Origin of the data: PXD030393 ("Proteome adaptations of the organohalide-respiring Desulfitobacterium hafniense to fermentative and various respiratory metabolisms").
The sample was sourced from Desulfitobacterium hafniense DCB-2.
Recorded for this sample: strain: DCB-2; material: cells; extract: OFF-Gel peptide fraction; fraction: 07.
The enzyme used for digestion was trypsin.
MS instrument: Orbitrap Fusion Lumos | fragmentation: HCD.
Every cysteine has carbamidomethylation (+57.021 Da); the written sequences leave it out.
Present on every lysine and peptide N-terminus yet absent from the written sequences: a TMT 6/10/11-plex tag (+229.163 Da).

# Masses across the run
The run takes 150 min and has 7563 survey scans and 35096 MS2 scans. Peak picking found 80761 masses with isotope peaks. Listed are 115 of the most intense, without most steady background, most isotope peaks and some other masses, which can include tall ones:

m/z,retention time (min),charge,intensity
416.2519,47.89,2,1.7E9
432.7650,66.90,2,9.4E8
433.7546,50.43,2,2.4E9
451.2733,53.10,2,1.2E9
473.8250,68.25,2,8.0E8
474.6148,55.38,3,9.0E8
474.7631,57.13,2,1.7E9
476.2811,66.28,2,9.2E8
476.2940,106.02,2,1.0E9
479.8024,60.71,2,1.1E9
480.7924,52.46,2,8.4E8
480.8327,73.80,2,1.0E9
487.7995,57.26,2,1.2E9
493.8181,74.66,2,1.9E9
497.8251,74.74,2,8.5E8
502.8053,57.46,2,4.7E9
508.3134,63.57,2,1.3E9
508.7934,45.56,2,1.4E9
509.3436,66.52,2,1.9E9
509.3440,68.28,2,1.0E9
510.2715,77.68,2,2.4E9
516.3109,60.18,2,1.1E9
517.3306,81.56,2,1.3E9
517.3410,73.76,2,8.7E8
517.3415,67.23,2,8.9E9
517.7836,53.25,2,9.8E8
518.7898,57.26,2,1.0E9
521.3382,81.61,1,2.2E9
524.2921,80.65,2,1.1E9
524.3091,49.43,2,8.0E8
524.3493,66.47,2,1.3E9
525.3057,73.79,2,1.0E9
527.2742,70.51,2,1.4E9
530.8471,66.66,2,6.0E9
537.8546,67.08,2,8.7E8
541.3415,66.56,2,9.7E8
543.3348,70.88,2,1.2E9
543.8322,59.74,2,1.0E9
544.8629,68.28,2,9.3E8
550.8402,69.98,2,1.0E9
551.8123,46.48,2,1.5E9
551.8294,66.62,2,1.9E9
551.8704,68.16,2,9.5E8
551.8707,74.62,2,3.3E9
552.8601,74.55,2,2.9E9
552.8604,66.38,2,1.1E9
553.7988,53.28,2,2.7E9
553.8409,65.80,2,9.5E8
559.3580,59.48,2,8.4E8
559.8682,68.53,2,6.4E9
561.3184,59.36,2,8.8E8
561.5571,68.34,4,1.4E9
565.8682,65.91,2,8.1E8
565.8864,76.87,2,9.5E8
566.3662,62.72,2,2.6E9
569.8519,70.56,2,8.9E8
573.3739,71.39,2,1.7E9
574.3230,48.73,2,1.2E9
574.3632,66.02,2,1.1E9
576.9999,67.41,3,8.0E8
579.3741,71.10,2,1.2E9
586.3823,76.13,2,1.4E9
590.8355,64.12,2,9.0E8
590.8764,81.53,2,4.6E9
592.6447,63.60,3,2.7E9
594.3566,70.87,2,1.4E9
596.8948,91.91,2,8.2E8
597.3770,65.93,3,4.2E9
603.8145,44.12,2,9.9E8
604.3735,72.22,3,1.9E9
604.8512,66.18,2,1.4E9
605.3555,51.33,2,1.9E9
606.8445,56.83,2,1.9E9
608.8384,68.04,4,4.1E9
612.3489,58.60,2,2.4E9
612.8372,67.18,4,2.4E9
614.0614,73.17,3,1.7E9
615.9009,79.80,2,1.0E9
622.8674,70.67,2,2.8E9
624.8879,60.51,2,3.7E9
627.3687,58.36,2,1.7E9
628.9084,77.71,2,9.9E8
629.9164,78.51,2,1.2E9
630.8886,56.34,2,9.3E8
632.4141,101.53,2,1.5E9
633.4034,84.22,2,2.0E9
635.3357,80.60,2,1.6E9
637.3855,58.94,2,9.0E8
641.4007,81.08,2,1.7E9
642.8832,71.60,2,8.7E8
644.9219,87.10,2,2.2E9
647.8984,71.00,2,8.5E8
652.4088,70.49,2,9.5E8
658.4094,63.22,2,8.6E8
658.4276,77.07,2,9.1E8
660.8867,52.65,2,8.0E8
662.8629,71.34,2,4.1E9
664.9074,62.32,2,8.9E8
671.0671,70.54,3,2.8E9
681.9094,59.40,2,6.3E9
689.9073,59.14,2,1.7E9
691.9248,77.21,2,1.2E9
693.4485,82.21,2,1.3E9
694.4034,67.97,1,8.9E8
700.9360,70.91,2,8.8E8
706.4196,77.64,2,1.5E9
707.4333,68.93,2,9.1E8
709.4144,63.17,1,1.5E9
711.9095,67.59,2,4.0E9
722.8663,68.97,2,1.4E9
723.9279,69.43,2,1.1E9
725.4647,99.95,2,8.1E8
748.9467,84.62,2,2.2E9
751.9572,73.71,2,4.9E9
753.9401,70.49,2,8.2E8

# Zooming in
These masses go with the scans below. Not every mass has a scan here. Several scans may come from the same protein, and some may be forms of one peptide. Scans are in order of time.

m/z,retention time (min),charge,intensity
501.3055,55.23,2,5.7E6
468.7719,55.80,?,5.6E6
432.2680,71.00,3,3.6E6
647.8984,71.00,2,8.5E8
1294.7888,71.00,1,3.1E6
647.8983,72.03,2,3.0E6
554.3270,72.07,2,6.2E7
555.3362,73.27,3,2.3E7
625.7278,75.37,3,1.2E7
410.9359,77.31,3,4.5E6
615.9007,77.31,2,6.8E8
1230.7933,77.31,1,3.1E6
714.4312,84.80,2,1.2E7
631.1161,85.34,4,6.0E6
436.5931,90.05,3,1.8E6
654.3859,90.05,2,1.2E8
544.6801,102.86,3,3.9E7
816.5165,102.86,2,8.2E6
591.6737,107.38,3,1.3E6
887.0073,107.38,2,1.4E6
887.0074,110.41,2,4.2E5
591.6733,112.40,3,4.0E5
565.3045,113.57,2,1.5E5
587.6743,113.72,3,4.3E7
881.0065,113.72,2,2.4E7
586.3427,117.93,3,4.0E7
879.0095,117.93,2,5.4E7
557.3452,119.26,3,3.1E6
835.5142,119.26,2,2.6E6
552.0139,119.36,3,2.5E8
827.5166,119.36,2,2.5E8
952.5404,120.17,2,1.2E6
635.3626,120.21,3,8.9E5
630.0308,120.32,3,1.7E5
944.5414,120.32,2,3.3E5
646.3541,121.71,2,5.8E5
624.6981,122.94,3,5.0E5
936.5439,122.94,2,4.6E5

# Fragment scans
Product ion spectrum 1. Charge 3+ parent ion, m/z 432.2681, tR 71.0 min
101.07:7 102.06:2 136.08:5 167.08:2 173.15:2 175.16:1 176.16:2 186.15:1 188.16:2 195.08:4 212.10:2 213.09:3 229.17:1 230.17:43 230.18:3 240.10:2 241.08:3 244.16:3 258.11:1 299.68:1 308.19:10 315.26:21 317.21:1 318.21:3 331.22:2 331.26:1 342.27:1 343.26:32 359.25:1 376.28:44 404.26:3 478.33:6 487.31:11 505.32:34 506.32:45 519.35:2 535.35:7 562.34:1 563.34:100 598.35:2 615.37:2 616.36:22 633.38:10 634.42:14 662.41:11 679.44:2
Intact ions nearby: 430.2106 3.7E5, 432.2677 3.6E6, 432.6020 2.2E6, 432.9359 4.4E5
Top candidate: IYGVQEK
Probability: 0.99
From: Small ribosomal subunit protein uS4 (rpsD, B8G1Z3)
Annotation:
imm. Q: 101.07
imm. E: 102.06
imm. Y: 136.08
whole tag: 230.17
internal-QE-H2O: 240.10
y2-H2O++: 244.16
internal-QE: 258.11
y3-H2O++: 308.19
a1+: 315.26
b1+: 343.26
y1-NH3+: 359.25
y1+: 376.28
a2+: 478.33
y2-H2O+: 487.31
y2+: 505.32
b2+: 506.32
a3+: 535.35
b3+: 563.34
y3-H2O+: 615.37
y3-NH3+: 616.36
y3+: 633.38
a4+: 634.42
b4+: 662.41

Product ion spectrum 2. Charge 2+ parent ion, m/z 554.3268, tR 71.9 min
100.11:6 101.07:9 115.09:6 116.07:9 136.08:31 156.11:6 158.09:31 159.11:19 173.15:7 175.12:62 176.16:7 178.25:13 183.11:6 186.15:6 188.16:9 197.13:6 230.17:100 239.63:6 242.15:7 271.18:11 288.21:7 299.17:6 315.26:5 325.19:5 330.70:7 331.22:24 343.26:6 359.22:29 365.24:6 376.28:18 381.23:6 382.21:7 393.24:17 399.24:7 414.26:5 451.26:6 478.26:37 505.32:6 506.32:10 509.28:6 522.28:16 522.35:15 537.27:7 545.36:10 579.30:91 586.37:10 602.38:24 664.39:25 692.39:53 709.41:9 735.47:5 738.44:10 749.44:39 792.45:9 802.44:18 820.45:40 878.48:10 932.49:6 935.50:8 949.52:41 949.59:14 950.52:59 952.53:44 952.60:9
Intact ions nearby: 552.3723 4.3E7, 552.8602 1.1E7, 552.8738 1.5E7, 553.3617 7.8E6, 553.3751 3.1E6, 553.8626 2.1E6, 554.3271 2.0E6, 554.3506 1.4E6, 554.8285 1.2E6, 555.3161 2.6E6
Top candidate: EYGIQLR
Probability: 0.99
From: Small ribosomal subunit protein uS4 (rpsD, B8G1Z3)
Annotation:
imm. Q: 101.07
imm. Y: 136.08
y1-NH3+: 158.09
y1+: 175.12
whole tag: 230.17
internal-IQ: 242.15
y2-NH3+: 271.18
y2+: 288.21
internal-GIQ: 299.17
a1+: 331.22
b1+: 359.22
y3-NH3+: 399.24
b2+: 522.28
b3+: 579.30
y5+: 586.37
a4+: 664.39
b4+: 692.39
y6+: 749.44
a5+: 792.45
b5-H2O+: 802.44
b5+: 820.45

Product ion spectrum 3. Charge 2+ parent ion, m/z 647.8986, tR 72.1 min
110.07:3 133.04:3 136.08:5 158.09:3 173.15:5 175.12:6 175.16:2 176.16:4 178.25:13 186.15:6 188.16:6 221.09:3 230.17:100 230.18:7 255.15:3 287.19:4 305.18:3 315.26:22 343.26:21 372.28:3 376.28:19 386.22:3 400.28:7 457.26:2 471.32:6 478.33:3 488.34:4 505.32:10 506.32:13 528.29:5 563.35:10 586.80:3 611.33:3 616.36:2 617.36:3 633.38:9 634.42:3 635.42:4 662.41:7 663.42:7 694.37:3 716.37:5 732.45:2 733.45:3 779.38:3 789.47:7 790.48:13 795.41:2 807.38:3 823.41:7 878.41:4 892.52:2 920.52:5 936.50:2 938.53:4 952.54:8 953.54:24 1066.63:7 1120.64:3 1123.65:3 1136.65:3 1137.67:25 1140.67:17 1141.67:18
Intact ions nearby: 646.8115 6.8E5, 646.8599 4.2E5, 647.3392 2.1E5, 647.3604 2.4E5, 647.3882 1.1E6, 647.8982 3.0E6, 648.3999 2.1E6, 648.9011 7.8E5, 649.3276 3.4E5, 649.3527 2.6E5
Same neutral mass as scan 1, at another charge. Shared peaks include that scan's b1+, b2+, b3+, b4+, y1+, y2+ and y3+.
Top candidate: IYGVQEK
Probability: 0.99
From: Small ribosomal subunit protein uS4 (rpsD, B8G1Z3)
Annotation:
imm. Y: 136.08
whole tag: 230.17
a1+: 315.26
b1+: 343.26
y1+: 376.28
a2+: 478.33
y2+: 505.32
b2+: 506.32
b3+: 563.35
y3-NH3+: 616.36
y3+: 633.38
a4+: 634.42
b4+: 662.41
y4+: 732.45
y5+: 789.47
b5+: 790.48
y6+: 952.54

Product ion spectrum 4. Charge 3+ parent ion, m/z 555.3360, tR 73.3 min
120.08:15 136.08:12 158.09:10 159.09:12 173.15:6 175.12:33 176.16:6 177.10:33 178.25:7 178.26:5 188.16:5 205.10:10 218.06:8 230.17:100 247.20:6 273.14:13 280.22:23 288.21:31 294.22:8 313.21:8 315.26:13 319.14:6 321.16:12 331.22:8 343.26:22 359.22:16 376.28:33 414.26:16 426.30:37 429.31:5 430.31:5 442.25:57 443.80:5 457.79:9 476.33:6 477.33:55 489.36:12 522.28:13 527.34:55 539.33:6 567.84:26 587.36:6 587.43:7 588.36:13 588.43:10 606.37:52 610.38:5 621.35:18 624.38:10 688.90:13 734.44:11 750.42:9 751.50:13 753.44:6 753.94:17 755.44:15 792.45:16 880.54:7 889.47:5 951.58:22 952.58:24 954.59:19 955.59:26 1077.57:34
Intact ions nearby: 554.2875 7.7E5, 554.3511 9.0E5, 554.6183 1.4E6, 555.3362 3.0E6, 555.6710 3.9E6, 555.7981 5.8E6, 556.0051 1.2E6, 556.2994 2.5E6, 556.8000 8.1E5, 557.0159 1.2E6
Top candidate: KPTEYGIQ(+0.98)LR
Probability: 0.99
From: Small ribosomal subunit protein uS4 (rpsD, B8G1Z3)
Annotation:
imm. Y: 136.08
y1-NH3+: 158.09
y1+: 175.12
whole tag: 230.17
y2+: 288.21
b1++: 294.22
b4++: 457.79
b5++: 539.33
b6++: 567.84
y5+: 587.36
b1+: 587.43
b7++: 624.38
b8++: 688.90
y6+: 750.42
y9+: 1077.57

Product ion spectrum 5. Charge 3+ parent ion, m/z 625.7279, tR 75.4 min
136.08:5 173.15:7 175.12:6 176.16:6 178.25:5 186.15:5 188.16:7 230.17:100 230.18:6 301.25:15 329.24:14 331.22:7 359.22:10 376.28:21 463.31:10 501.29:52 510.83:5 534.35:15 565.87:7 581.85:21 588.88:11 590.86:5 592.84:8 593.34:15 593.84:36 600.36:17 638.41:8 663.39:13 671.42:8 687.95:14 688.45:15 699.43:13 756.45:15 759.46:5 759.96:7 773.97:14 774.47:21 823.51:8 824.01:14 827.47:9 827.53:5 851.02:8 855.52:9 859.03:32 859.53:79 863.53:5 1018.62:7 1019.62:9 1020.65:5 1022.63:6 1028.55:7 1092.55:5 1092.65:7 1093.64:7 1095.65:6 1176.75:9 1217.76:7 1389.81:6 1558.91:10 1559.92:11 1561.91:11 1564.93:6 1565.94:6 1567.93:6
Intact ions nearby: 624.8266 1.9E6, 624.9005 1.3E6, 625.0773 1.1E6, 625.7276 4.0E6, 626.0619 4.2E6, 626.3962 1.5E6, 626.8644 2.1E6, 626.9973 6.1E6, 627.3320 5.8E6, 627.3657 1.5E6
Top candidate: VGDVVGVKEASK
Probability: 0.99
From: Small ribosomal subunit protein uS4 (rpsD, B8G1Z3)
Annotation:
whole tag: 230.17
a1+: 301.25
b1+: 329.24
y1+: 376.28
y2+: 463.31
b3+: 501.29
y5++: 510.83
y3+: 534.35
y7++: 588.88
b4+: 600.36
y8++: 638.41
y4+: 663.39
b9++: 671.42
y9++: 687.95
y9++ isotope: 688.45
b5+: 699.43
b6+: 756.45
y11++: 773.97
y11++ isotope: 774.47
a7+: 827.53
b7+: 855.52
y5+: 1020.65
y7+: 1176.75

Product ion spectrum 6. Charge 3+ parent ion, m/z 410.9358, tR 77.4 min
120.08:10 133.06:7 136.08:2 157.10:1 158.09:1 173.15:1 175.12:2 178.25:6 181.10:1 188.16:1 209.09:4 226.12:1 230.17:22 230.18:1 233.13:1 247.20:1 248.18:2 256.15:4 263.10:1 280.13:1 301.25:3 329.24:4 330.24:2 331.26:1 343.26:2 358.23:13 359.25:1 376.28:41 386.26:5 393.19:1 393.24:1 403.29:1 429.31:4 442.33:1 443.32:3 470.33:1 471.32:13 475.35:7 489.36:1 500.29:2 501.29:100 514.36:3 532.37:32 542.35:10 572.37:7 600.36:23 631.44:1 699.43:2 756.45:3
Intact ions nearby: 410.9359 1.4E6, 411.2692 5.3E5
Relative to scan 5, the neutral mass is about 644.38 Da lighter. The peaks in common include that scan's b1+, b3+, b4+, b5+, b6+ and y1+. Moved by the same mass: scan 5's y7+ to 532.37 (y3+ here).
Top candidate: VGDVVGVK
Probability: 0.99
From: Small ribosomal subunit protein uS4 (rpsD, B8G1Z3)
Annotation:
internal-VG: 157.10
whole tag: 230.17
a1+: 301.25
b1+: 329.24
y1-NH3+: 359.25
y1+: 376.28
b2+: 386.26
y2+: 475.35
b3+: 501.29
y3-H2O+: 514.36
y3+: 532.37
a4+: 572.37
b4+: 600.36
y4+: 631.44
b5+: 699.43
b6+: 756.45

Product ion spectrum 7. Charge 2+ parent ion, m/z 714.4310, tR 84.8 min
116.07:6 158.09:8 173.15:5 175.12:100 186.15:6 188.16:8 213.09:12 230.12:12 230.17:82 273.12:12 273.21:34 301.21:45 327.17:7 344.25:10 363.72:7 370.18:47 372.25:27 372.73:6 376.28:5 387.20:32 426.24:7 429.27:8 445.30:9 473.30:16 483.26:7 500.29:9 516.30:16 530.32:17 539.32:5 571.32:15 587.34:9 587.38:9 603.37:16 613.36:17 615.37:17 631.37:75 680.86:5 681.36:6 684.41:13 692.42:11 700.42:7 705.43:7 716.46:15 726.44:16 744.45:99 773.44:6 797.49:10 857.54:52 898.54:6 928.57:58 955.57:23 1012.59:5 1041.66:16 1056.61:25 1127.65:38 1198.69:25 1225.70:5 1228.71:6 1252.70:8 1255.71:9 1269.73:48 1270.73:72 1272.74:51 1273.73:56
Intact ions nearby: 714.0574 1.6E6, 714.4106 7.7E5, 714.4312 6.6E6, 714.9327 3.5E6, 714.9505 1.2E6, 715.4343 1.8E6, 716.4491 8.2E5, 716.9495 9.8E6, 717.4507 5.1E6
Top candidate: AATGTIIALPDR
Probability: 0.99
From: Small ribosomal subunit protein uS4 (rpsD, B8G1Z3)
Annotation:
y1-NH3+: 158.09
y1+: 175.12
internal-PD: 213.09
internal-ATG: 230.12
whole tag: 230.17
y2-NH3+: 273.12
a1+: 273.21
b1+: 301.21
a2+: 344.25
y3-NH3+: 370.18
b2+: 372.25
y3+: 387.20
a3+: 445.30
b3+: 473.30
y4-NH3+: 483.26
y4+: 500.29
b4+: 530.32
y5+: 571.32
a5+: 603.37
b5-H2O+: 613.36
b5+: 631.37
y6+: 684.41
prec-H2O++: 705.43
a6+: 716.46
b6-H2O+: 726.44
b6+: 744.45
y7+: 797.49
b7+: 857.54
y8+: 898.54
b8+: 928.57
y9+: 955.57
b9+: 1041.66
y10+: 1056.61
y11+: 1127.65

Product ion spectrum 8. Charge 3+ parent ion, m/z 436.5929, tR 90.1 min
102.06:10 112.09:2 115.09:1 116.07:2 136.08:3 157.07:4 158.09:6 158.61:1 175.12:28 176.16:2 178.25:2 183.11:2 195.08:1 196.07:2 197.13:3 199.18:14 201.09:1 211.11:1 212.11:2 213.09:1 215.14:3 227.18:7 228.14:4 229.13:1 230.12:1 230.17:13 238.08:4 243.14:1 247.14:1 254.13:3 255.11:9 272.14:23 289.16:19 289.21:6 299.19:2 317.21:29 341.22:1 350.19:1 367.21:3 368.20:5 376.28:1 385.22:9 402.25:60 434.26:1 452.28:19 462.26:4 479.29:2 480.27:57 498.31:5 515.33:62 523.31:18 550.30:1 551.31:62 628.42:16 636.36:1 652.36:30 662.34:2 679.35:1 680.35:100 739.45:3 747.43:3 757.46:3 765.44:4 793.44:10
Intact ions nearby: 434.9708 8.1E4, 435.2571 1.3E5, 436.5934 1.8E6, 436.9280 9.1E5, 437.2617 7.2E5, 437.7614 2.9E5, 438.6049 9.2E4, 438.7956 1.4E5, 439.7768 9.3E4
Top candidate: SYAEILLNR
Probability: 0.99
From: CO-methylating acetyl-CoA synthase (Dhaf_2797, B8FXA2)
Annotation:
imm. E: 102.06
imm. R-NH3: 112.09
imm. Y: 136.08
y1-NH3+: 158.09
y1+: 175.12
internal-IL-CO: 199.18
internal-AE: 201.09
internal-EI-CO: 215.14
internal-IL: 227.18
internal-LN: 228.14
whole tag: 230.17
internal-EI: 243.14
y2-NH3+: 272.14
y2+: 289.16
a1+: 289.21
b1+: 317.21
internal-LLN: 341.22
y3-NH3+: 385.22
y3+: 402.25
a2+: 452.28
b2-H2O+: 462.26
b2+: 480.27
y4-NH3+: 498.31
y4+: 515.33
a3+: 523.31
b3+: 551.31
y5+: 628.42
a4+: 652.36
b4-H2O+: 662.34
b4+: 680.35
y6-H2O+: 739.45
y6+: 757.46
a5+: 765.44
b5+: 793.44

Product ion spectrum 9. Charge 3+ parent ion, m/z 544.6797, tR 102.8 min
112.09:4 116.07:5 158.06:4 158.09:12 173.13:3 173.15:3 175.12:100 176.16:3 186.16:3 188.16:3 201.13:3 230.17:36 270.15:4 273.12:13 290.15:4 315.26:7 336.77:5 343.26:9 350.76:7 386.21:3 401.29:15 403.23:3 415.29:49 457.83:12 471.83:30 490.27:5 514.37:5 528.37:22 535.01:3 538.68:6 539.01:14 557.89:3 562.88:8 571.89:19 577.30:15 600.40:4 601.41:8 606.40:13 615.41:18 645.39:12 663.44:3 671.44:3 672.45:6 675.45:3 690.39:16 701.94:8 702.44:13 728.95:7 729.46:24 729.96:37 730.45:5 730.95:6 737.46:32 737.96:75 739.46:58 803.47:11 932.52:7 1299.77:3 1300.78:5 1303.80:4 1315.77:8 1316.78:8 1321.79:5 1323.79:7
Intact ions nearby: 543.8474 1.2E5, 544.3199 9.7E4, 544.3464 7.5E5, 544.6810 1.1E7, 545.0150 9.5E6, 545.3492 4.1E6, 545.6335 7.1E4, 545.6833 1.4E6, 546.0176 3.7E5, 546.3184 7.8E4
Top candidate: LKEILSSLDR
Probability: 0.99
From: Small ribosomal subunit protein uS4 (rpsD, B8G1Z3)
Annotation:
imm. R-NH3: 112.09
y1-NH3+: 158.09
internal-LS-CO: 173.13
y1+: 175.12
internal-LS: 201.13
whole tag: 230.17
y2-NH3+: 273.12
y2+: 290.15
a1+: 315.26
b1+: 343.26
b2++: 350.76
y3-NH3+: 386.21
y3+: 403.23
b3++: 415.29
b4++: 471.83
y4+: 490.27
b5++: 528.37
prec-H2O+++: 538.68
b6-H2O++: 562.88
b6++: 571.89
y5+: 577.30
internal-KEI: 600.40
b7-H2O++: 606.40
b7++: 615.41
y9++: 645.39
y6+: 690.39
b9++: 729.46
b9++ isotope: 729.96
y7+: 803.47
y8+: 932.52

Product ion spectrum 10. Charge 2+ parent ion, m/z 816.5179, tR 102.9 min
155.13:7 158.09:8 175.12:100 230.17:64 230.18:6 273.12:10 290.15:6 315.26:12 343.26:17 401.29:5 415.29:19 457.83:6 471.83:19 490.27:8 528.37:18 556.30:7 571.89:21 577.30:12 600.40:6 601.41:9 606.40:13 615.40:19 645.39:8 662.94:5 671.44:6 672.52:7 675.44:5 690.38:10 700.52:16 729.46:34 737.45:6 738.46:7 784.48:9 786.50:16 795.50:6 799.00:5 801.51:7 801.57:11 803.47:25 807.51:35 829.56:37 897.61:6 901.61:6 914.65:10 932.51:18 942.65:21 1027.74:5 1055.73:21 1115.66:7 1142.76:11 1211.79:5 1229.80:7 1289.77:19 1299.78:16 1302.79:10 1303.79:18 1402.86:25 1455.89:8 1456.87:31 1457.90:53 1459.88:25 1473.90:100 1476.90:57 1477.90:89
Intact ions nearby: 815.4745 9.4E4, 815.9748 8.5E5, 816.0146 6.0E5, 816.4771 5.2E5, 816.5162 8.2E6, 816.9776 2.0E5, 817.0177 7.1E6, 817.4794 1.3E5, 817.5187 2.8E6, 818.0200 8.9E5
The same neutral mass as scan 9, at another charge and at about the same time. Shared peaks include that scan's y1+, y2+, y4+, y5+, y6+, y7+, y8+ and y9++.
Top candidate: LKEILSSLDR
Probability: 0.99
From: Small ribosomal subunit protein uS4 (rpsD, B8G1Z3)
Annotation:
y1-NH3+: 158.09
y1+: 175.12
whole tag: 230.17
y2-NH3+: 273.12
y2+: 290.15
a1+: 315.26
b1+: 343.26
y4+: 490.27
b5++: 528.37
b6++: 571.89
y5+: 577.30
internal-KEI: 600.40
b7-H2O++: 606.40
b7++: 615.40
y9++: 645.39
b8-H2O++: 662.94
a2+: 672.52
y6+: 690.38
b2+: 700.52
b9++: 729.46
a3+: 801.57
y7+: 803.47
prec-H2O++: 807.51
b3+: 829.56
a4+: 914.65
y8+: 932.51
b4+: 942.65
a5+: 1027.74
b5+: 1055.73
b6+: 1142.76
b7-H2O+: 1211.79
b7+: 1229.80
y9+: 1289.77
b9+: 1457.90

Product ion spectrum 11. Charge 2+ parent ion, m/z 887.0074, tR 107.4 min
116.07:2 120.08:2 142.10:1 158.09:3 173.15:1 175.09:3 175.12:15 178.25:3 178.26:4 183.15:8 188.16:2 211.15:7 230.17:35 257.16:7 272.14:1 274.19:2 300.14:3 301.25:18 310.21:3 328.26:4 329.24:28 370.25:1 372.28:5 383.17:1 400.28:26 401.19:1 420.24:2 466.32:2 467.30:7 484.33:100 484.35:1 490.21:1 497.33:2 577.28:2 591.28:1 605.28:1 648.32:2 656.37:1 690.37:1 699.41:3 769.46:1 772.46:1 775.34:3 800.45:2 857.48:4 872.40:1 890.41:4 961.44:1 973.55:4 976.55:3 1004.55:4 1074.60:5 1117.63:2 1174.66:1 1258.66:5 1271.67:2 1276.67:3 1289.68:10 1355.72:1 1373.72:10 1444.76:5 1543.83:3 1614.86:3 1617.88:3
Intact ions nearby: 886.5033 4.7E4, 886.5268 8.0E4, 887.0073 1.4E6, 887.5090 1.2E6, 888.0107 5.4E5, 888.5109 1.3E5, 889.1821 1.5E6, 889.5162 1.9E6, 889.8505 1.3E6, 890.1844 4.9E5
Top candidate: VAPW(+15.99)TGFLGDPIVR
Probability: 0.90
From: CO-methylating acetyl-CoA synthase (Dhaf_2797, B8FXA2)
Annotation:
imm. F: 120.08
y1-NH3+: 158.09
y1+: 175.12
internal-PI-CO: 183.15
internal-PI: 211.15
whole tag: 230.17
y2-NH3+: 257.16
internal-PW(+15.99)-CO: 272.14
y2+: 274.19
internal-PW(+15.99): 300.14
a1+: 301.25
internal-PIV: 310.21
b1+: 329.24
y3-NH3+: 370.25
a2+: 372.28
internal-PW(+15.99)T-H2O: 383.17
b2+: 400.28
internal-PW(+15.99)T: 401.19
y4-H2O+: 466.32
y4-NH3+: 467.30
y4+: 484.33
b3+: 497.33
internal-PW(+15.99)TGF: 605.28
y6+: 656.37
b4+: 699.41
y7+: 769.46
a5+: 772.46
b5+: 800.45
b6+: 857.48
y9+: 973.55
a7+: 976.55
b7+: 1004.55
y10+: 1074.60
b8+: 1117.63
b9+: 1174.66
y11-H2O+: 1258.66
b10-H2O+: 1271.67
y11+: 1276.67
b10+: 1289.68
y12-H2O+: 1355.72
y12+: 1373.72
y13+: 1444.76

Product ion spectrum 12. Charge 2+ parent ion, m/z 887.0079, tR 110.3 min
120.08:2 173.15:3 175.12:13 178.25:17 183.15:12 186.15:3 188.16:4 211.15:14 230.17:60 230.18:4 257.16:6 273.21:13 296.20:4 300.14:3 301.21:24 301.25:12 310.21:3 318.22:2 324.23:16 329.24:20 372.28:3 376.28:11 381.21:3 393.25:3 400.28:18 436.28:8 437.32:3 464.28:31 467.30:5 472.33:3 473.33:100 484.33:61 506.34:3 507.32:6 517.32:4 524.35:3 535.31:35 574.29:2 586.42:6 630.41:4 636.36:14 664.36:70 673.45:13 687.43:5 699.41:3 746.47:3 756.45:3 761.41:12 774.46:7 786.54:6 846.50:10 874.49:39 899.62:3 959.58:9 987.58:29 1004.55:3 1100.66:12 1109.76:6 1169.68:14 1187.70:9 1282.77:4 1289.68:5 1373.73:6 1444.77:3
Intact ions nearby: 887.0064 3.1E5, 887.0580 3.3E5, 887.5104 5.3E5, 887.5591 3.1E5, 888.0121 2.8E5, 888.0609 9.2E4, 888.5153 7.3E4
Top candidate: VAPW(+15.99)TGFLGDPIVR
Probability: 0.35
From: CO-methylating acetyl-CoA synthase (Dhaf_2797, B8FXA2), if the peptide is right
Annotation:
imm. F: 120.08
y1+: 175.12
whole tag: 230.17
y2-NH3+: 257.16
a1+: 301.25
b1+: 329.24
a2+: 372.28
b2+: 400.28
y4-NH3+: 467.30
y4+: 484.33
b4+: 699.41
b7+: 1004.55
b10+: 1289.68
y12+: 1373.73
y13+: 1444.77

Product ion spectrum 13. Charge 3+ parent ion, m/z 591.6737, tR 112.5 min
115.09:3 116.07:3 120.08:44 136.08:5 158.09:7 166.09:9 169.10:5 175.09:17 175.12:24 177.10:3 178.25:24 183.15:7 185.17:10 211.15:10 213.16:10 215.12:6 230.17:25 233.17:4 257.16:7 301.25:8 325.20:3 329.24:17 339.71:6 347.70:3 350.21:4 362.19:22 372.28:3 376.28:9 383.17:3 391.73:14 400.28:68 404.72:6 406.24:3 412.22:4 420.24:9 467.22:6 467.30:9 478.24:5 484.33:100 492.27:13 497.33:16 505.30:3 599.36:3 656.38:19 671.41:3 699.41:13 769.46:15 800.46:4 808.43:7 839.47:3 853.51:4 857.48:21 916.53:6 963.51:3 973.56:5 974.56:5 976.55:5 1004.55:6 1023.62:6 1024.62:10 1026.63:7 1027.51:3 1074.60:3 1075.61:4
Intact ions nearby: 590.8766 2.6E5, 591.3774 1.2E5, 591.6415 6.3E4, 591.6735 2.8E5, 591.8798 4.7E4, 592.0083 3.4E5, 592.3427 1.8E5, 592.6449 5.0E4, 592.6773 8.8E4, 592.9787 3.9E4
Same neutral mass as scan 11, at another charge, but 5 min later. Shared peaks include that scan's b6+, b7+, y1+, y4+, y6+, y7+, y9+ and y10+.
Top candidate: VAPW(+15.99)TGFLGDPIVR
Probability: 0.75
From: CO-methylating acetyl-CoA synthase (Dhaf_2797, B8FXA2), if the peptide is right
Annotation:
imm. F: 120.08
y1-NH3+: 158.09
internal-AP: 169.10
y1+: 175.12
internal-PI-CO: 183.15
internal-IV-CO: 185.17
internal-PI: 211.15
internal-IV: 213.16
whole tag: 230.17
y2-NH3+: 257.16
a1+: 301.25
b1+: 329.24
a2+: 372.28
b2+: 400.28
y4-NH3+: 467.30
y4+: 484.33
b3+: 497.33
y5+: 599.36
y6+: 656.38
a4+: 671.41
b4+: 699.41
y7+: 769.46
b5+: 800.46
b6-H2O+: 839.47
b6+: 857.48
y8+: 916.53
y9+: 973.56
y9+ isotope: 974.56
a7+: 976.55
b7+: 1004.55
y10+: 1074.60
y10+ isotope: 1075.61

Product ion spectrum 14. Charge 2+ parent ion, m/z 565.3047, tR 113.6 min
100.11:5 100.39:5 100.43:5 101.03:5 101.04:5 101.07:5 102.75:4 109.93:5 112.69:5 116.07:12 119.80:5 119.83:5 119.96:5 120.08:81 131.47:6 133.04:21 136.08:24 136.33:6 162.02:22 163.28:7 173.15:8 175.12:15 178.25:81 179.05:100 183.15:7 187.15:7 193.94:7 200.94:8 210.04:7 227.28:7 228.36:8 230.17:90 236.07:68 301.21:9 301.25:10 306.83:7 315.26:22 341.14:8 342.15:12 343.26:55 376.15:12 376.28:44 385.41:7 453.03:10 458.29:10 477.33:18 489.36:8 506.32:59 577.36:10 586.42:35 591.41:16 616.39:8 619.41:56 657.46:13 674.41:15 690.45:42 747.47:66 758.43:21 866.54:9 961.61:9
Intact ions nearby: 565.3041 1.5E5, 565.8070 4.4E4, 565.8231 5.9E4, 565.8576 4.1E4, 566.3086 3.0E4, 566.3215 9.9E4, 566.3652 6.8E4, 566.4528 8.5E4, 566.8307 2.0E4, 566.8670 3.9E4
Top candidate: LYLAGFGC
Probability: 0.99
From: HesB/YadR/YfhF-family protein (Dhaf_3213, B8G1I0)
Annotation:
imm. F: 120.08
imm. C(cam): 133.04
imm. Y: 136.08
y1+: 179.05
whole tag: 230.17
y2+: 236.07
a1+: 315.26
b1+: 343.26
b2+: 506.32
a3+: 591.41
b3+: 619.41
b4+: 690.45
b5+: 747.47

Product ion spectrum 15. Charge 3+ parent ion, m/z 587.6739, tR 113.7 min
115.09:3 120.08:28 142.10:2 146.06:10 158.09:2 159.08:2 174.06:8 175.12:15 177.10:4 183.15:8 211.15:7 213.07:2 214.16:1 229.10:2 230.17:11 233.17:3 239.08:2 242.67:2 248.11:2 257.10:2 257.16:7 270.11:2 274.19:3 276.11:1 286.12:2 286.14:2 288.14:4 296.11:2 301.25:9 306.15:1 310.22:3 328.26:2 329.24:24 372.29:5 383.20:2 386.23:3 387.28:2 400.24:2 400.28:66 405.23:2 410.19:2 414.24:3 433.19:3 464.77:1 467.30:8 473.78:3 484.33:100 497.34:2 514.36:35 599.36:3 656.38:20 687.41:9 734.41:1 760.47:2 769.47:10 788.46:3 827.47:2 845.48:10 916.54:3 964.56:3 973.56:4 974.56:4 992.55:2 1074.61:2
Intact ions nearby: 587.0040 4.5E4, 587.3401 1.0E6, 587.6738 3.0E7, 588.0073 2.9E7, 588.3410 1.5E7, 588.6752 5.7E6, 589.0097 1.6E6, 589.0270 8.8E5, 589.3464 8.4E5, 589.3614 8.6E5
Against scan 11, the neutral mass is about 12.00 Da lighter. The peaks in common include scan 11's b3+, y1+, y2+, y4+, y6+, y7+, y9+ and y10+. Moved by the same mass: that scan's b4+ to 687.41, b5+ to 788.46, b6+ to 845.48, b7+ to 992.55.
Top candidate: VAPW(+3.99)TGFLGDPIVR
Probability: 0.90
From: CO-methylating acetyl-CoA synthase (Dhaf_2797, B8FXA2)
Annotation:
imm. F: 120.08
y1-NH3+: 158.09
internal-TG: 159.08
y1+: 175.12
internal-PI-CO: 183.15
internal-PI: 211.15
whole tag: 230.17
y4++: 242.67
y2-NH3+: 257.16
internal-GDP: 270.11
y2+: 274.19
internal-LGD: 286.14
internal-PW(+3.99): 288.14
a1+: 301.25
internal-TGF: 306.15
internal-PIV: 310.22
b1+: 329.24
a2+: 372.29
internal-LGDP: 383.20
y3+: 387.28
b2+: 400.28
y4-NH3+: 467.30
y4+: 484.33
b3+: 497.34
y5+: 599.36
y6+: 656.38
b4+: 687.41
a5+: 760.47
y7+: 769.47
b5+: 788.46
b6-H2O+: 827.47
b6+: 845.48
y8+: 916.54
a7+: 964.56
y9+: 973.56
y9+ isotope: 974.56
b7+: 992.55
y10+: 1074.61

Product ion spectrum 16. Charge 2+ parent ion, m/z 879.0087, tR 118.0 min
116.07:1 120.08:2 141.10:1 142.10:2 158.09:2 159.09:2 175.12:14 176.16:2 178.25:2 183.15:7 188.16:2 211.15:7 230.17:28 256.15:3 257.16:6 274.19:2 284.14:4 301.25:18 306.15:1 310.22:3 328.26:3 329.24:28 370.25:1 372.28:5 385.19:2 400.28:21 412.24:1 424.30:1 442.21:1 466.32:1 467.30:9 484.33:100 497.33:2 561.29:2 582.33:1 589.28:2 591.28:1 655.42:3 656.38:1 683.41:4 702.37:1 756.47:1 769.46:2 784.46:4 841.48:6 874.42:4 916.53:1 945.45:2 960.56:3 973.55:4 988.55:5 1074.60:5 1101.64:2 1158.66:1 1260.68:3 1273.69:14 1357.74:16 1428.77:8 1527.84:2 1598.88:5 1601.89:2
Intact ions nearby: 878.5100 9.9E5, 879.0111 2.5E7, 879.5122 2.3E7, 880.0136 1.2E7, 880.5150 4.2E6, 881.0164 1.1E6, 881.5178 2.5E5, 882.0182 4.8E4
Against scan 15, this peptide measures about 4.00 Da lighter. Shared peaks include scan 15's y1+, y2+, y4+, y6+, y7+, y8+, y9+ and y10+. Moved by the same mass: scan 15's b4+ to 683.41, b5+ to 784.46, b6+ to 841.48, b7+ to 988.55.
Top candidate: VAPWTGFLGDPIVR
Probability: 0.99
From: CO-methylating acetyl-CoA synthase (Dhaf_2797, B8FXA2)
Annotation:
imm. F: 120.08
y1-NH3+: 158.09
imm. W: 159.09
y1+: 175.12
internal-PI-CO: 183.15
internal-PI: 211.15
whole tag: 230.17
internal-PW-CO: 256.15
y2-NH3+: 257.16
y2+: 274.19
internal-PW: 284.14
a1+: 301.25
internal-TGF: 306.15
internal-PIV: 310.22
b1+: 329.24
y3-NH3+: 370.25
a2+: 372.28
internal-PWT: 385.19
b2+: 400.28
internal-PWTG: 442.21
y4-H2O+: 466.32
y4-NH3+: 467.30
y4+: 484.33
b3+: 497.33
y5-NH3+: 582.33
internal-PWTGF: 589.28
a4+: 655.42
y6+: 656.38
b4+: 683.41
internal-PWTGFL: 702.37
a5+: 756.47
y7+: 769.46
b5+: 784.46
b6+: 841.48
y8+: 916.53
a7+: 960.56
y9+: 973.55
b7+: 988.55
y10+: 1074.60
b8+: 1101.64
b9+: 1158.66
y11+: 1260.68
b10+: 1273.69
y12+: 1357.74
y13+: 1428.77

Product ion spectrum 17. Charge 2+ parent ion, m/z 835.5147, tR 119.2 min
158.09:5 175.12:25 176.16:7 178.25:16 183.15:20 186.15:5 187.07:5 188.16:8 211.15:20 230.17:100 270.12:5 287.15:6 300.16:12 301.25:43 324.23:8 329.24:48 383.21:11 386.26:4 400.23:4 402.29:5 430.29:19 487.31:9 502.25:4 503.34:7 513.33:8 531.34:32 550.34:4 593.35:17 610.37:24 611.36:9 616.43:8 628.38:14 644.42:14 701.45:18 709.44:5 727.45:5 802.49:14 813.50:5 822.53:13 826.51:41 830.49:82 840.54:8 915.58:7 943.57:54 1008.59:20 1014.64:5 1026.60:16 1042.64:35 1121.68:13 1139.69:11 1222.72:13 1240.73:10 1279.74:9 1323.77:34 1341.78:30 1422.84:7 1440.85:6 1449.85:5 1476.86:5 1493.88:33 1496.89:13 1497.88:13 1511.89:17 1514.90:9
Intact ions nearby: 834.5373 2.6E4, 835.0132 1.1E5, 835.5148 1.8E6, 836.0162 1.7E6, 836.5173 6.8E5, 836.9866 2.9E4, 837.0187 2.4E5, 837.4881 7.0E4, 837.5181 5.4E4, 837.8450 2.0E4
Top candidate: VTTLGELVP(+15.99)LLNR
Probability: 0.75
From: CO-methylating acetyl-CoA synthase (Dhaf_2797, B8FXA2), if the peptide is right
Annotation:
y1-NH3+: 158.09
y1+: 175.12
internal-GE: 187.07
whole tag: 230.17
internal-LGE: 300.16
a1+: 301.25
b1+: 329.24
a2+: 402.29
b2+: 430.29
a3+: 503.34
b3-H2O+: 513.33
b3+: 531.34
y5-NH3+: 611.36
a4+: 616.43
y5+: 628.38
b4+: 644.42
b5+: 701.45
y6+: 727.45
a6+: 802.49
prec-H2O++: 826.51
b6+: 830.49
y7+: 840.54
a7+: 915.58
b7+: 943.57
y9-H2O+: 1008.59
a8+: 1014.64
y9+: 1026.60
b8+: 1042.64
y10-H2O+: 1121.68
y10+: 1139.69
y11-H2O+: 1222.72
y11+: 1240.73
y12-H2O+: 1323.77
y12+: 1341.78

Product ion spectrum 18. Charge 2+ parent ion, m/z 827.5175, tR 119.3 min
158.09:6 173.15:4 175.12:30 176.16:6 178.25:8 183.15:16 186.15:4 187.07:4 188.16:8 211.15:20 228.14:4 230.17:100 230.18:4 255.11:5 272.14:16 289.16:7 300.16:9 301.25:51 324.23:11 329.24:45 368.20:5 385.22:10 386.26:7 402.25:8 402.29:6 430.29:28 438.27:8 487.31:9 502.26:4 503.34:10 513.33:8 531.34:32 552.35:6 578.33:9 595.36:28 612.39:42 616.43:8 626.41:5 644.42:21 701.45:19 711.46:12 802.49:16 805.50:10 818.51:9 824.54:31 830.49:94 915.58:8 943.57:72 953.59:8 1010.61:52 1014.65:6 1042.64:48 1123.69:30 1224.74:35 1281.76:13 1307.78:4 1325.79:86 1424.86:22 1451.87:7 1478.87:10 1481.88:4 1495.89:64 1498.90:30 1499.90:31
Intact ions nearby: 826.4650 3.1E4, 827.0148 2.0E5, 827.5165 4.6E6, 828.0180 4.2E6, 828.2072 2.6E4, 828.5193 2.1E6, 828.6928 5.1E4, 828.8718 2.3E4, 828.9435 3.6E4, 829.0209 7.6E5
Top candidate: VTTLGELVPLLNR
Probability: 0.99
From: CO-methylating acetyl-CoA synthase (Dhaf_2797, B8FXA2)
Annotation:
y1-NH3+: 158.09
y1+: 175.12
internal-PL-CO: 183.15
internal-GE: 187.07
internal-PL: 211.15
internal-LN: 228.14
whole tag: 230.17
y2-NH3+: 272.14
y2+: 289.16
internal-LGE: 300.16
a1+: 301.25
internal-PLL: 324.23
b1+: 329.24
y3-NH3+: 385.22
y3+: 402.25
a2+: 402.29
b2+: 430.29
internal-PLLN: 438.27
a3+: 503.34
b3-H2O+: 513.33
b3+: 531.34
y5-NH3+: 595.36
y5+: 612.39
a4+: 616.43
b4-H2O+: 626.41
b4+: 644.42
b5+: 701.45
y6+: 711.46
a6+: 802.49
prec-H2O++: 818.51
y7+: 824.54
b6+: 830.49
a7+: 915.58
b7+: 943.57
y8+: 953.59
y9+: 1010.61
a8+: 1014.65
b8+: 1042.64
y10+: 1123.69
y11+: 1224.74
y12-H2O+: 1307.78
y12+: 1325.79

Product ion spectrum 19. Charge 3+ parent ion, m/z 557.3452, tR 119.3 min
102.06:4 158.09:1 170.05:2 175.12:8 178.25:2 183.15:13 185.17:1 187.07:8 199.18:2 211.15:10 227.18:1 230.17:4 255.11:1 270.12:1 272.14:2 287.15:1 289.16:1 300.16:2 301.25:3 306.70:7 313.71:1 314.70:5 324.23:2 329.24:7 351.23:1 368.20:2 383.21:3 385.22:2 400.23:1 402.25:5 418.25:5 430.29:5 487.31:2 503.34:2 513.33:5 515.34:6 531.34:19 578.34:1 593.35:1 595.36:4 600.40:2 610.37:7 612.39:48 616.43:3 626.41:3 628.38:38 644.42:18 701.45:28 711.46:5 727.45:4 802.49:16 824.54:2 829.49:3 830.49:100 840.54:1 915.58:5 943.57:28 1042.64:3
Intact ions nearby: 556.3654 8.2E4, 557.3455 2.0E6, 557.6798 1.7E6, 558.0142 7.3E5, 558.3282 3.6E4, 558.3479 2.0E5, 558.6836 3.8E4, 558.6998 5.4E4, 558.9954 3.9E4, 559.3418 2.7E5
Relative to scan 18, the neutral mass is about 15.99 Da heavier. Recurring here: scan 18's b4+, b5+, b6+, b7+, b8+, y1+, y2+ and y3+. Moved by the same mass: scan 18's y5+ to 628.38, y6+ to 727.45, y7+ to 840.54.
Top candidate: VTTLGELVP(+15.99)LLNR
Probability: 0.90
From: CO-methylating acetyl-CoA synthase (Dhaf_2797, B8FXA2)
Annotation:
imm. E: 102.06
y1-NH3+: 158.09
y1+: 175.12
internal-GE: 187.07
internal-LL-CO: 199.18
internal-LL: 227.18
whole tag: 230.17
y2-NH3+: 272.14
y2+: 289.16
internal-LGE: 300.16
a1+: 301.25
y5++: 314.70
b1+: 329.24
y3-NH3+: 385.22
y3+: 402.25
b2+: 430.29
a3+: 503.34
b3-H2O+: 513.33
y4+: 515.34
b3+: 531.34
a4+: 616.43
b4-H2O+: 626.41
y5+: 628.38
b4+: 644.42
b5+: 701.45
y6+: 727.45
a6+: 802.49
b6+: 830.49
y7+: 840.54
a7+: 915.58
b7+: 943.57
b8+: 1042.64

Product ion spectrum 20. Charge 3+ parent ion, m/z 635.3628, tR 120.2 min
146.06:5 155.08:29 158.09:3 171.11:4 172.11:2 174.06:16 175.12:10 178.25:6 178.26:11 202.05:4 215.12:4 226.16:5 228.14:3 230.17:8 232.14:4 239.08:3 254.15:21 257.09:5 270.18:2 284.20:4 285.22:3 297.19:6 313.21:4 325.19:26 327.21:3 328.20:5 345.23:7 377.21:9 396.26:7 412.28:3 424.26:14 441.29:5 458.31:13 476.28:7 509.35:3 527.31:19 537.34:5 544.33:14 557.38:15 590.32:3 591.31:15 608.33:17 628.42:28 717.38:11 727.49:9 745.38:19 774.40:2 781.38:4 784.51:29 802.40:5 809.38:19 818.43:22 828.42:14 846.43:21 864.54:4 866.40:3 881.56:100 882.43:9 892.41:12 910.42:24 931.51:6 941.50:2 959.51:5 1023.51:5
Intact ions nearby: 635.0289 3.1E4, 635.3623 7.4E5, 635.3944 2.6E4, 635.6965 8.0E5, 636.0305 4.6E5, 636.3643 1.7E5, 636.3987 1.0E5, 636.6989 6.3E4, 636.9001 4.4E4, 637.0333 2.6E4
Top candidate: M(+15.99)VDW(+31.99)TIPGVAVILGR
Probability: 0.90
From: CO-methylating acetyl-CoA synthase (Dhaf_2797, B8FXA2)
Annotation:
internal-PG: 155.08
y1-NH3+: 158.09
internal-VA: 171.11
y1+: 175.12
y2-NH3+: 215.12
internal-GVA: 228.14
whole tag: 230.17
y2+: 232.14
internal-PGV: 254.15
internal-VAV: 270.18
internal-AVI: 284.20
internal-PGVA: 325.19
internal-GVAV: 327.21
y3-NH3+: 328.20
y3+: 345.23
b1+: 377.21
b2-CH4SO+: 412.28
internal-PGVAV: 424.26
y9++: 441.29
y4+: 458.31
b2+: 476.28
b3-CH4SO+: 527.31
internal-PGVAVI: 537.34
y5+: 557.38
b3+: 591.31
y6+: 628.42
y7+: 727.49
b4-CH4SO+: 745.38
a4+: 781.38
y8+: 784.51
b4+: 809.38
b5-CH4SO+: 846.43
y9-NH3+: 864.54
y9+: 881.56
a5+: 882.43
b5-H2O+: 892.41
b5+: 910.42
b6-CH4SO+: 959.51
b6+: 1023.51

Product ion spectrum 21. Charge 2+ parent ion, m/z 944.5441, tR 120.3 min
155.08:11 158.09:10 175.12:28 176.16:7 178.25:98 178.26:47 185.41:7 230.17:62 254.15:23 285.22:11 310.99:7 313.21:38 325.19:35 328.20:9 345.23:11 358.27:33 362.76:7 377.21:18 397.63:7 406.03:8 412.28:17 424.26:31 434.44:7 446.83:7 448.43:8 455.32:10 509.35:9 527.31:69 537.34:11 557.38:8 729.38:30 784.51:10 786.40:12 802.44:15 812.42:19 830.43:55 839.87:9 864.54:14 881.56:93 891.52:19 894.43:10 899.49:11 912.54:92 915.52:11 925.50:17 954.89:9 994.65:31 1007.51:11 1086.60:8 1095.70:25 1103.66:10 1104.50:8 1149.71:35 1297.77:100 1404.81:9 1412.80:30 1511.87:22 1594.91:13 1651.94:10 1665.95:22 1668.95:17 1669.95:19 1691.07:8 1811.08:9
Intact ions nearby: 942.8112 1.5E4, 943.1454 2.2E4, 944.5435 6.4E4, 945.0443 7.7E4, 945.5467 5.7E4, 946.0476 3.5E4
Against scan 20, this peptide measures about 15.99 Da lighter. Shared peaks include that scan's b1+, y1+, y3+, y5+, y8+ and y9+. Shifted by that mass: that scan's b5+ to 894.43, b6+ to 1007.51.
Top candidate: M(+15.99)VDW(+15.99)TIPGVAVILGR
Probability: 0.90
From: CO-methylating acetyl-CoA synthase (Dhaf_2797, B8FXA2)
Annotation:
y1-NH3+: 158.09
y1+: 175.12
whole tag: 230.17
internal-PGV: 254.15
internal-PGVA: 325.19
y3-NH3+: 328.20
y3+: 345.23
b1+: 377.21
b2-CH4SO+: 412.28
internal-PGVAV: 424.26
b3-CH4SO+: 527.31
internal-PGVAVI: 537.34
y5+: 557.38
b4-CH4SO+: 729.38
y8+: 784.51
b5-CH4SO+: 830.43
y9-NH3+: 864.54
y9+: 881.56
b5+: 894.43
prec-CH4SO++: 912.54
y10+: 994.65
b6+: 1007.51
y11+: 1095.70
y12+: 1297.77
y13+: 1412.80
y14+: 1511.87

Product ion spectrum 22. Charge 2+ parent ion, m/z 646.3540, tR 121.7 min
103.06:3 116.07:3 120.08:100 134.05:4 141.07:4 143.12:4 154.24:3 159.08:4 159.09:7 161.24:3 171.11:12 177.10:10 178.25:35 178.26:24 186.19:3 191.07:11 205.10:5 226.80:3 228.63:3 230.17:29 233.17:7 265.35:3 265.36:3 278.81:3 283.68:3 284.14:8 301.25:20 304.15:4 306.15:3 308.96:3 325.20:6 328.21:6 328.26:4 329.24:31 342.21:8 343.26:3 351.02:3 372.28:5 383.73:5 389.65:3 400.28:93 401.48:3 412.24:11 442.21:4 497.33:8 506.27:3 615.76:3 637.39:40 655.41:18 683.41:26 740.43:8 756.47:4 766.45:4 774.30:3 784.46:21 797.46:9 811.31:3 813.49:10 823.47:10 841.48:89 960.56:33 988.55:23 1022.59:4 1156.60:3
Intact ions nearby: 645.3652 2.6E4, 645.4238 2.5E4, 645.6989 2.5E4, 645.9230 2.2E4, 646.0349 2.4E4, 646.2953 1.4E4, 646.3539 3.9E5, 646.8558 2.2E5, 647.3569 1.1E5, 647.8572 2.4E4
Relative to scan 16, this peptide measures about 465.31 Da lighter. The peaks in common include that scan's b1+, b2+, b3+, b4+, b5+, b6+ and b7+. Moved by the same mass: scan 16's y6+ to 191.07 (y2+ here), y7+ to 304.15 (y3+ here).
Top candidate: VAPWTGFLGD
Probability: 0.99
From: CO-methylating acetyl-CoA synthase (Dhaf_2797, B8FXA2)
Annotation:
imm. F: 120.08
y1+: 134.05
internal-TG-H2O: 141.07
internal-LG-CO: 143.12
internal-TG: 159.08
imm. W: 159.09
internal-LG: 171.11
internal-GF-CO: 177.10
y2+: 191.07
internal-GF: 205.10
whole tag: 230.17
internal-PW: 284.14
a1+: 301.25
y3+: 304.15
internal-TGF: 306.15
b1+: 329.24
a2+: 372.28
b2+: 400.28
internal-PWTG: 442.21
b3+: 497.33
a4+: 655.41
b4+: 683.41
a5+: 756.47
b5-H2O+: 766.45
b5+: 784.46
a6+: 813.49
b6-H2O+: 823.47
b6+: 841.48
a7+: 960.56
b7+: 988.55

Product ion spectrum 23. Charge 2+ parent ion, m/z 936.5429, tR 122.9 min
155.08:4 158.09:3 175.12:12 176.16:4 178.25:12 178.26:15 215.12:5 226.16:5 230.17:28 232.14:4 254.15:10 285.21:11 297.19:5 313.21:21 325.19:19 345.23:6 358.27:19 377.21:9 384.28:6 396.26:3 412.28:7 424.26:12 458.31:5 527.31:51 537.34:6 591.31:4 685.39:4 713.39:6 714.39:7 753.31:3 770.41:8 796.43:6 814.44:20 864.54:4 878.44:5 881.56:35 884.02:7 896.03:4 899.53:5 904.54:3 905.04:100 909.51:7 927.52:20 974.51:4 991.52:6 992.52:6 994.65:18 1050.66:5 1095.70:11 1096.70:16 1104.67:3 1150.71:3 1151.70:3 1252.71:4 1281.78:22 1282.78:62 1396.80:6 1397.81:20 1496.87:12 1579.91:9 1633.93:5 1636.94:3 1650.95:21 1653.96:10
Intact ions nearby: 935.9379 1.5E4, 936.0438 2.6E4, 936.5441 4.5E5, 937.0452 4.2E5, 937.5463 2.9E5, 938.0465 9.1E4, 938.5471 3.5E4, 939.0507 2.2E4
Against scan 21, the neutral mass is about 16.00 Da lighter. Recurring here: that scan's b1+, y1+, y3+, y9+, y10+ and y11+. Moved by the same mass: scan 21's b5+ to 878.44, b6+ to 991.52, y12+ to 1281.78, y13+ to 1396.80.
Top candidate: M(+15.99)VDWTIPGVAVILGR
Probability: 0.99
From: CO-methylating acetyl-CoA synthase (Dhaf_2797, B8FXA2)
Annotation:
y1-NH3+: 158.09
y1+: 175.12
y2-NH3+: 215.12
whole tag: 230.17
y2+: 232.14
internal-PGV: 254.15
internal-PGVA: 325.19
y3+: 345.23
b1+: 377.21
b2-CH4SO+: 412.28
internal-PGVAV: 424.26
y4+: 458.31
b3-CH4SO+: 527.31
internal-PGVAVI: 537.34
b3+: 591.31
b4-CH4SO+: 713.39
b5-CH4SO+: 814.44
y9-NH3+: 864.54
b5+: 878.44
y9+: 881.56
prec-CH4SO++: 904.54
b6-CH4SO+: 927.52
b6+: 991.52
b6+ isotope: 992.52
y10+: 994.65
y11+: 1095.70
y12+: 1281.78
y13+: 1396.80

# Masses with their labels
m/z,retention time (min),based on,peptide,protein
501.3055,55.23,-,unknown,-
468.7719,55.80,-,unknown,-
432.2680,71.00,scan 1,IYGVQEK,rpsD
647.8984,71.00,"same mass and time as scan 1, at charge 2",IYGVQEK,rpsD
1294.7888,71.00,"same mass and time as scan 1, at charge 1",IYGVQEK,rpsD
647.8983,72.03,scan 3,IYGVQEK,rpsD
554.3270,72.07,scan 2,EYGIQLR,rpsD
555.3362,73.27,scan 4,KPTEYGIQ(+0.98)LR,rpsD
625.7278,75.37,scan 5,VGDVVGVKEASK,rpsD
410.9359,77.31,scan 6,VGDVVGVK,rpsD
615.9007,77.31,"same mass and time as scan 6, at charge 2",VGDVVGVK,rpsD
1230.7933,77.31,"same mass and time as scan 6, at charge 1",VGDVVGVK,rpsD
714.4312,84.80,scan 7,AATGTIIALPDR,rpsD
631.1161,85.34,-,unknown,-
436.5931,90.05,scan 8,SYAEILLNR,CO-methylating acetyl-CoA synthase (B8FXA2)
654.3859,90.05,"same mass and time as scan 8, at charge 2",SYAEILLNR,CO-methylating acetyl-CoA synthase (B8FXA2)
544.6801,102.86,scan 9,LKEILSSLDR,rpsD
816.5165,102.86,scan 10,LKEILSSLDR,rpsD
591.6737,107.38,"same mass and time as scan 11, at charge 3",VAPW(+15.99)TGFLGDPIVR,CO-methylating acetyl-CoA synthase (B8FXA2)
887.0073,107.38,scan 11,VAPW(+15.99)TGFLGDPIVR,CO-methylating acetyl-CoA synthase (B8FXA2)
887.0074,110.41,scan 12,VAPW(+15.99)TGFLGDPIVR (only a guess),"CO-methylating acetyl-CoA synthase (B8FXA2), if the peptide is right"
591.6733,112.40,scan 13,VAPW(+15.99)TGFLGDPIVR (uncertain),"CO-methylating acetyl-CoA synthase (B8FXA2), if the peptide is right"
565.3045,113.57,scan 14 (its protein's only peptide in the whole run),LYLAGFGC,HesB/YadR/YfhF-family protein (B8G1I0) (rests on one peptide)
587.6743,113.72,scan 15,VAPW(+3.99)TGFLGDPIVR,CO-methylating acetyl-CoA synthase (B8FXA2)
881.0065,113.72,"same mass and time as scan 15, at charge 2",VAPW(+3.99)TGFLGDPIVR,CO-methylating acetyl-CoA synthase (B8FXA2)
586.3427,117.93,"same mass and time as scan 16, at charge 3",VAPWTGFLGDPIVR,CO-methylating acetyl-CoA synthase (B8FXA2)
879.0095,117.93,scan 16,VAPWTGFLGDPIVR,CO-methylating acetyl-CoA synthase (B8FXA2)
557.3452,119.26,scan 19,VTTLGELVP(+15.99)LLNR,CO-methylating acetyl-CoA synthase (B8FXA2)
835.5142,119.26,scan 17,VTTLGELVP(+15.99)LLNR (uncertain),"CO-methylating acetyl-CoA synthase (B8FXA2), if the peptide is right"
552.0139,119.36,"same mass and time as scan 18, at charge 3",VTTLGELVPLLNR,CO-methylating acetyl-CoA synthase (B8FXA2)
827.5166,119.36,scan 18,VTTLGELVPLLNR,CO-methylating acetyl-CoA synthase (B8FXA2)
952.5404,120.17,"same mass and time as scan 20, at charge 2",M(+15.99)VDW(+31.99)TIPGVAVILGR,CO-methylating acetyl-CoA synthase (B8FXA2)
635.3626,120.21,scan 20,M(+15.99)VDW(+31.99)TIPGVAVILGR,CO-methylating acetyl-CoA synthase (B8FXA2)
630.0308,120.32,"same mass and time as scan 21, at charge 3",M(+15.99)VDW(+15.99)TIPGVAVILGR,CO-methylating acetyl-CoA synthase (B8FXA2)
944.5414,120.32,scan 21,M(+15.99)VDW(+15.99)TIPGVAVILGR,CO-methylating acetyl-CoA synthase (B8FXA2)
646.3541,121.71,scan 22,VAPWTGFLGD,CO-methylating acetyl-CoA synthase (B8FXA2)
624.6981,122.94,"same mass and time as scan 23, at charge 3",M(+15.99)VDWTIPGVAVILGR,CO-methylating acetyl-CoA synthase (B8FXA2)
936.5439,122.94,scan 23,M(+15.99)VDWTIPGVAVILGR,CO-methylating acetyl-CoA synthase (B8FXA2)

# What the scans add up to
- Scans 1, 2, 3, 4, 5, 6, 7, 9 and 10: 7 peptides of Small ribosomal subunit protein uS4 (rpsD, B8G1Z3). These scans cover residues 50-59, 67-73, 142-153, 158-167 and 179-190 of its 208 residues.
- Scans 8, 11, 15, 16, 18, 19, 20, 21, 22 and 23: 5 peptides of CO-methylating acetyl-CoA synthase (Dhaf_2797, B8FXA2). These scans cover residues 34-42, 73-85, 126-139 and 145-159 of its 726 residues. Scans 12, 13 and 17 may belong here too.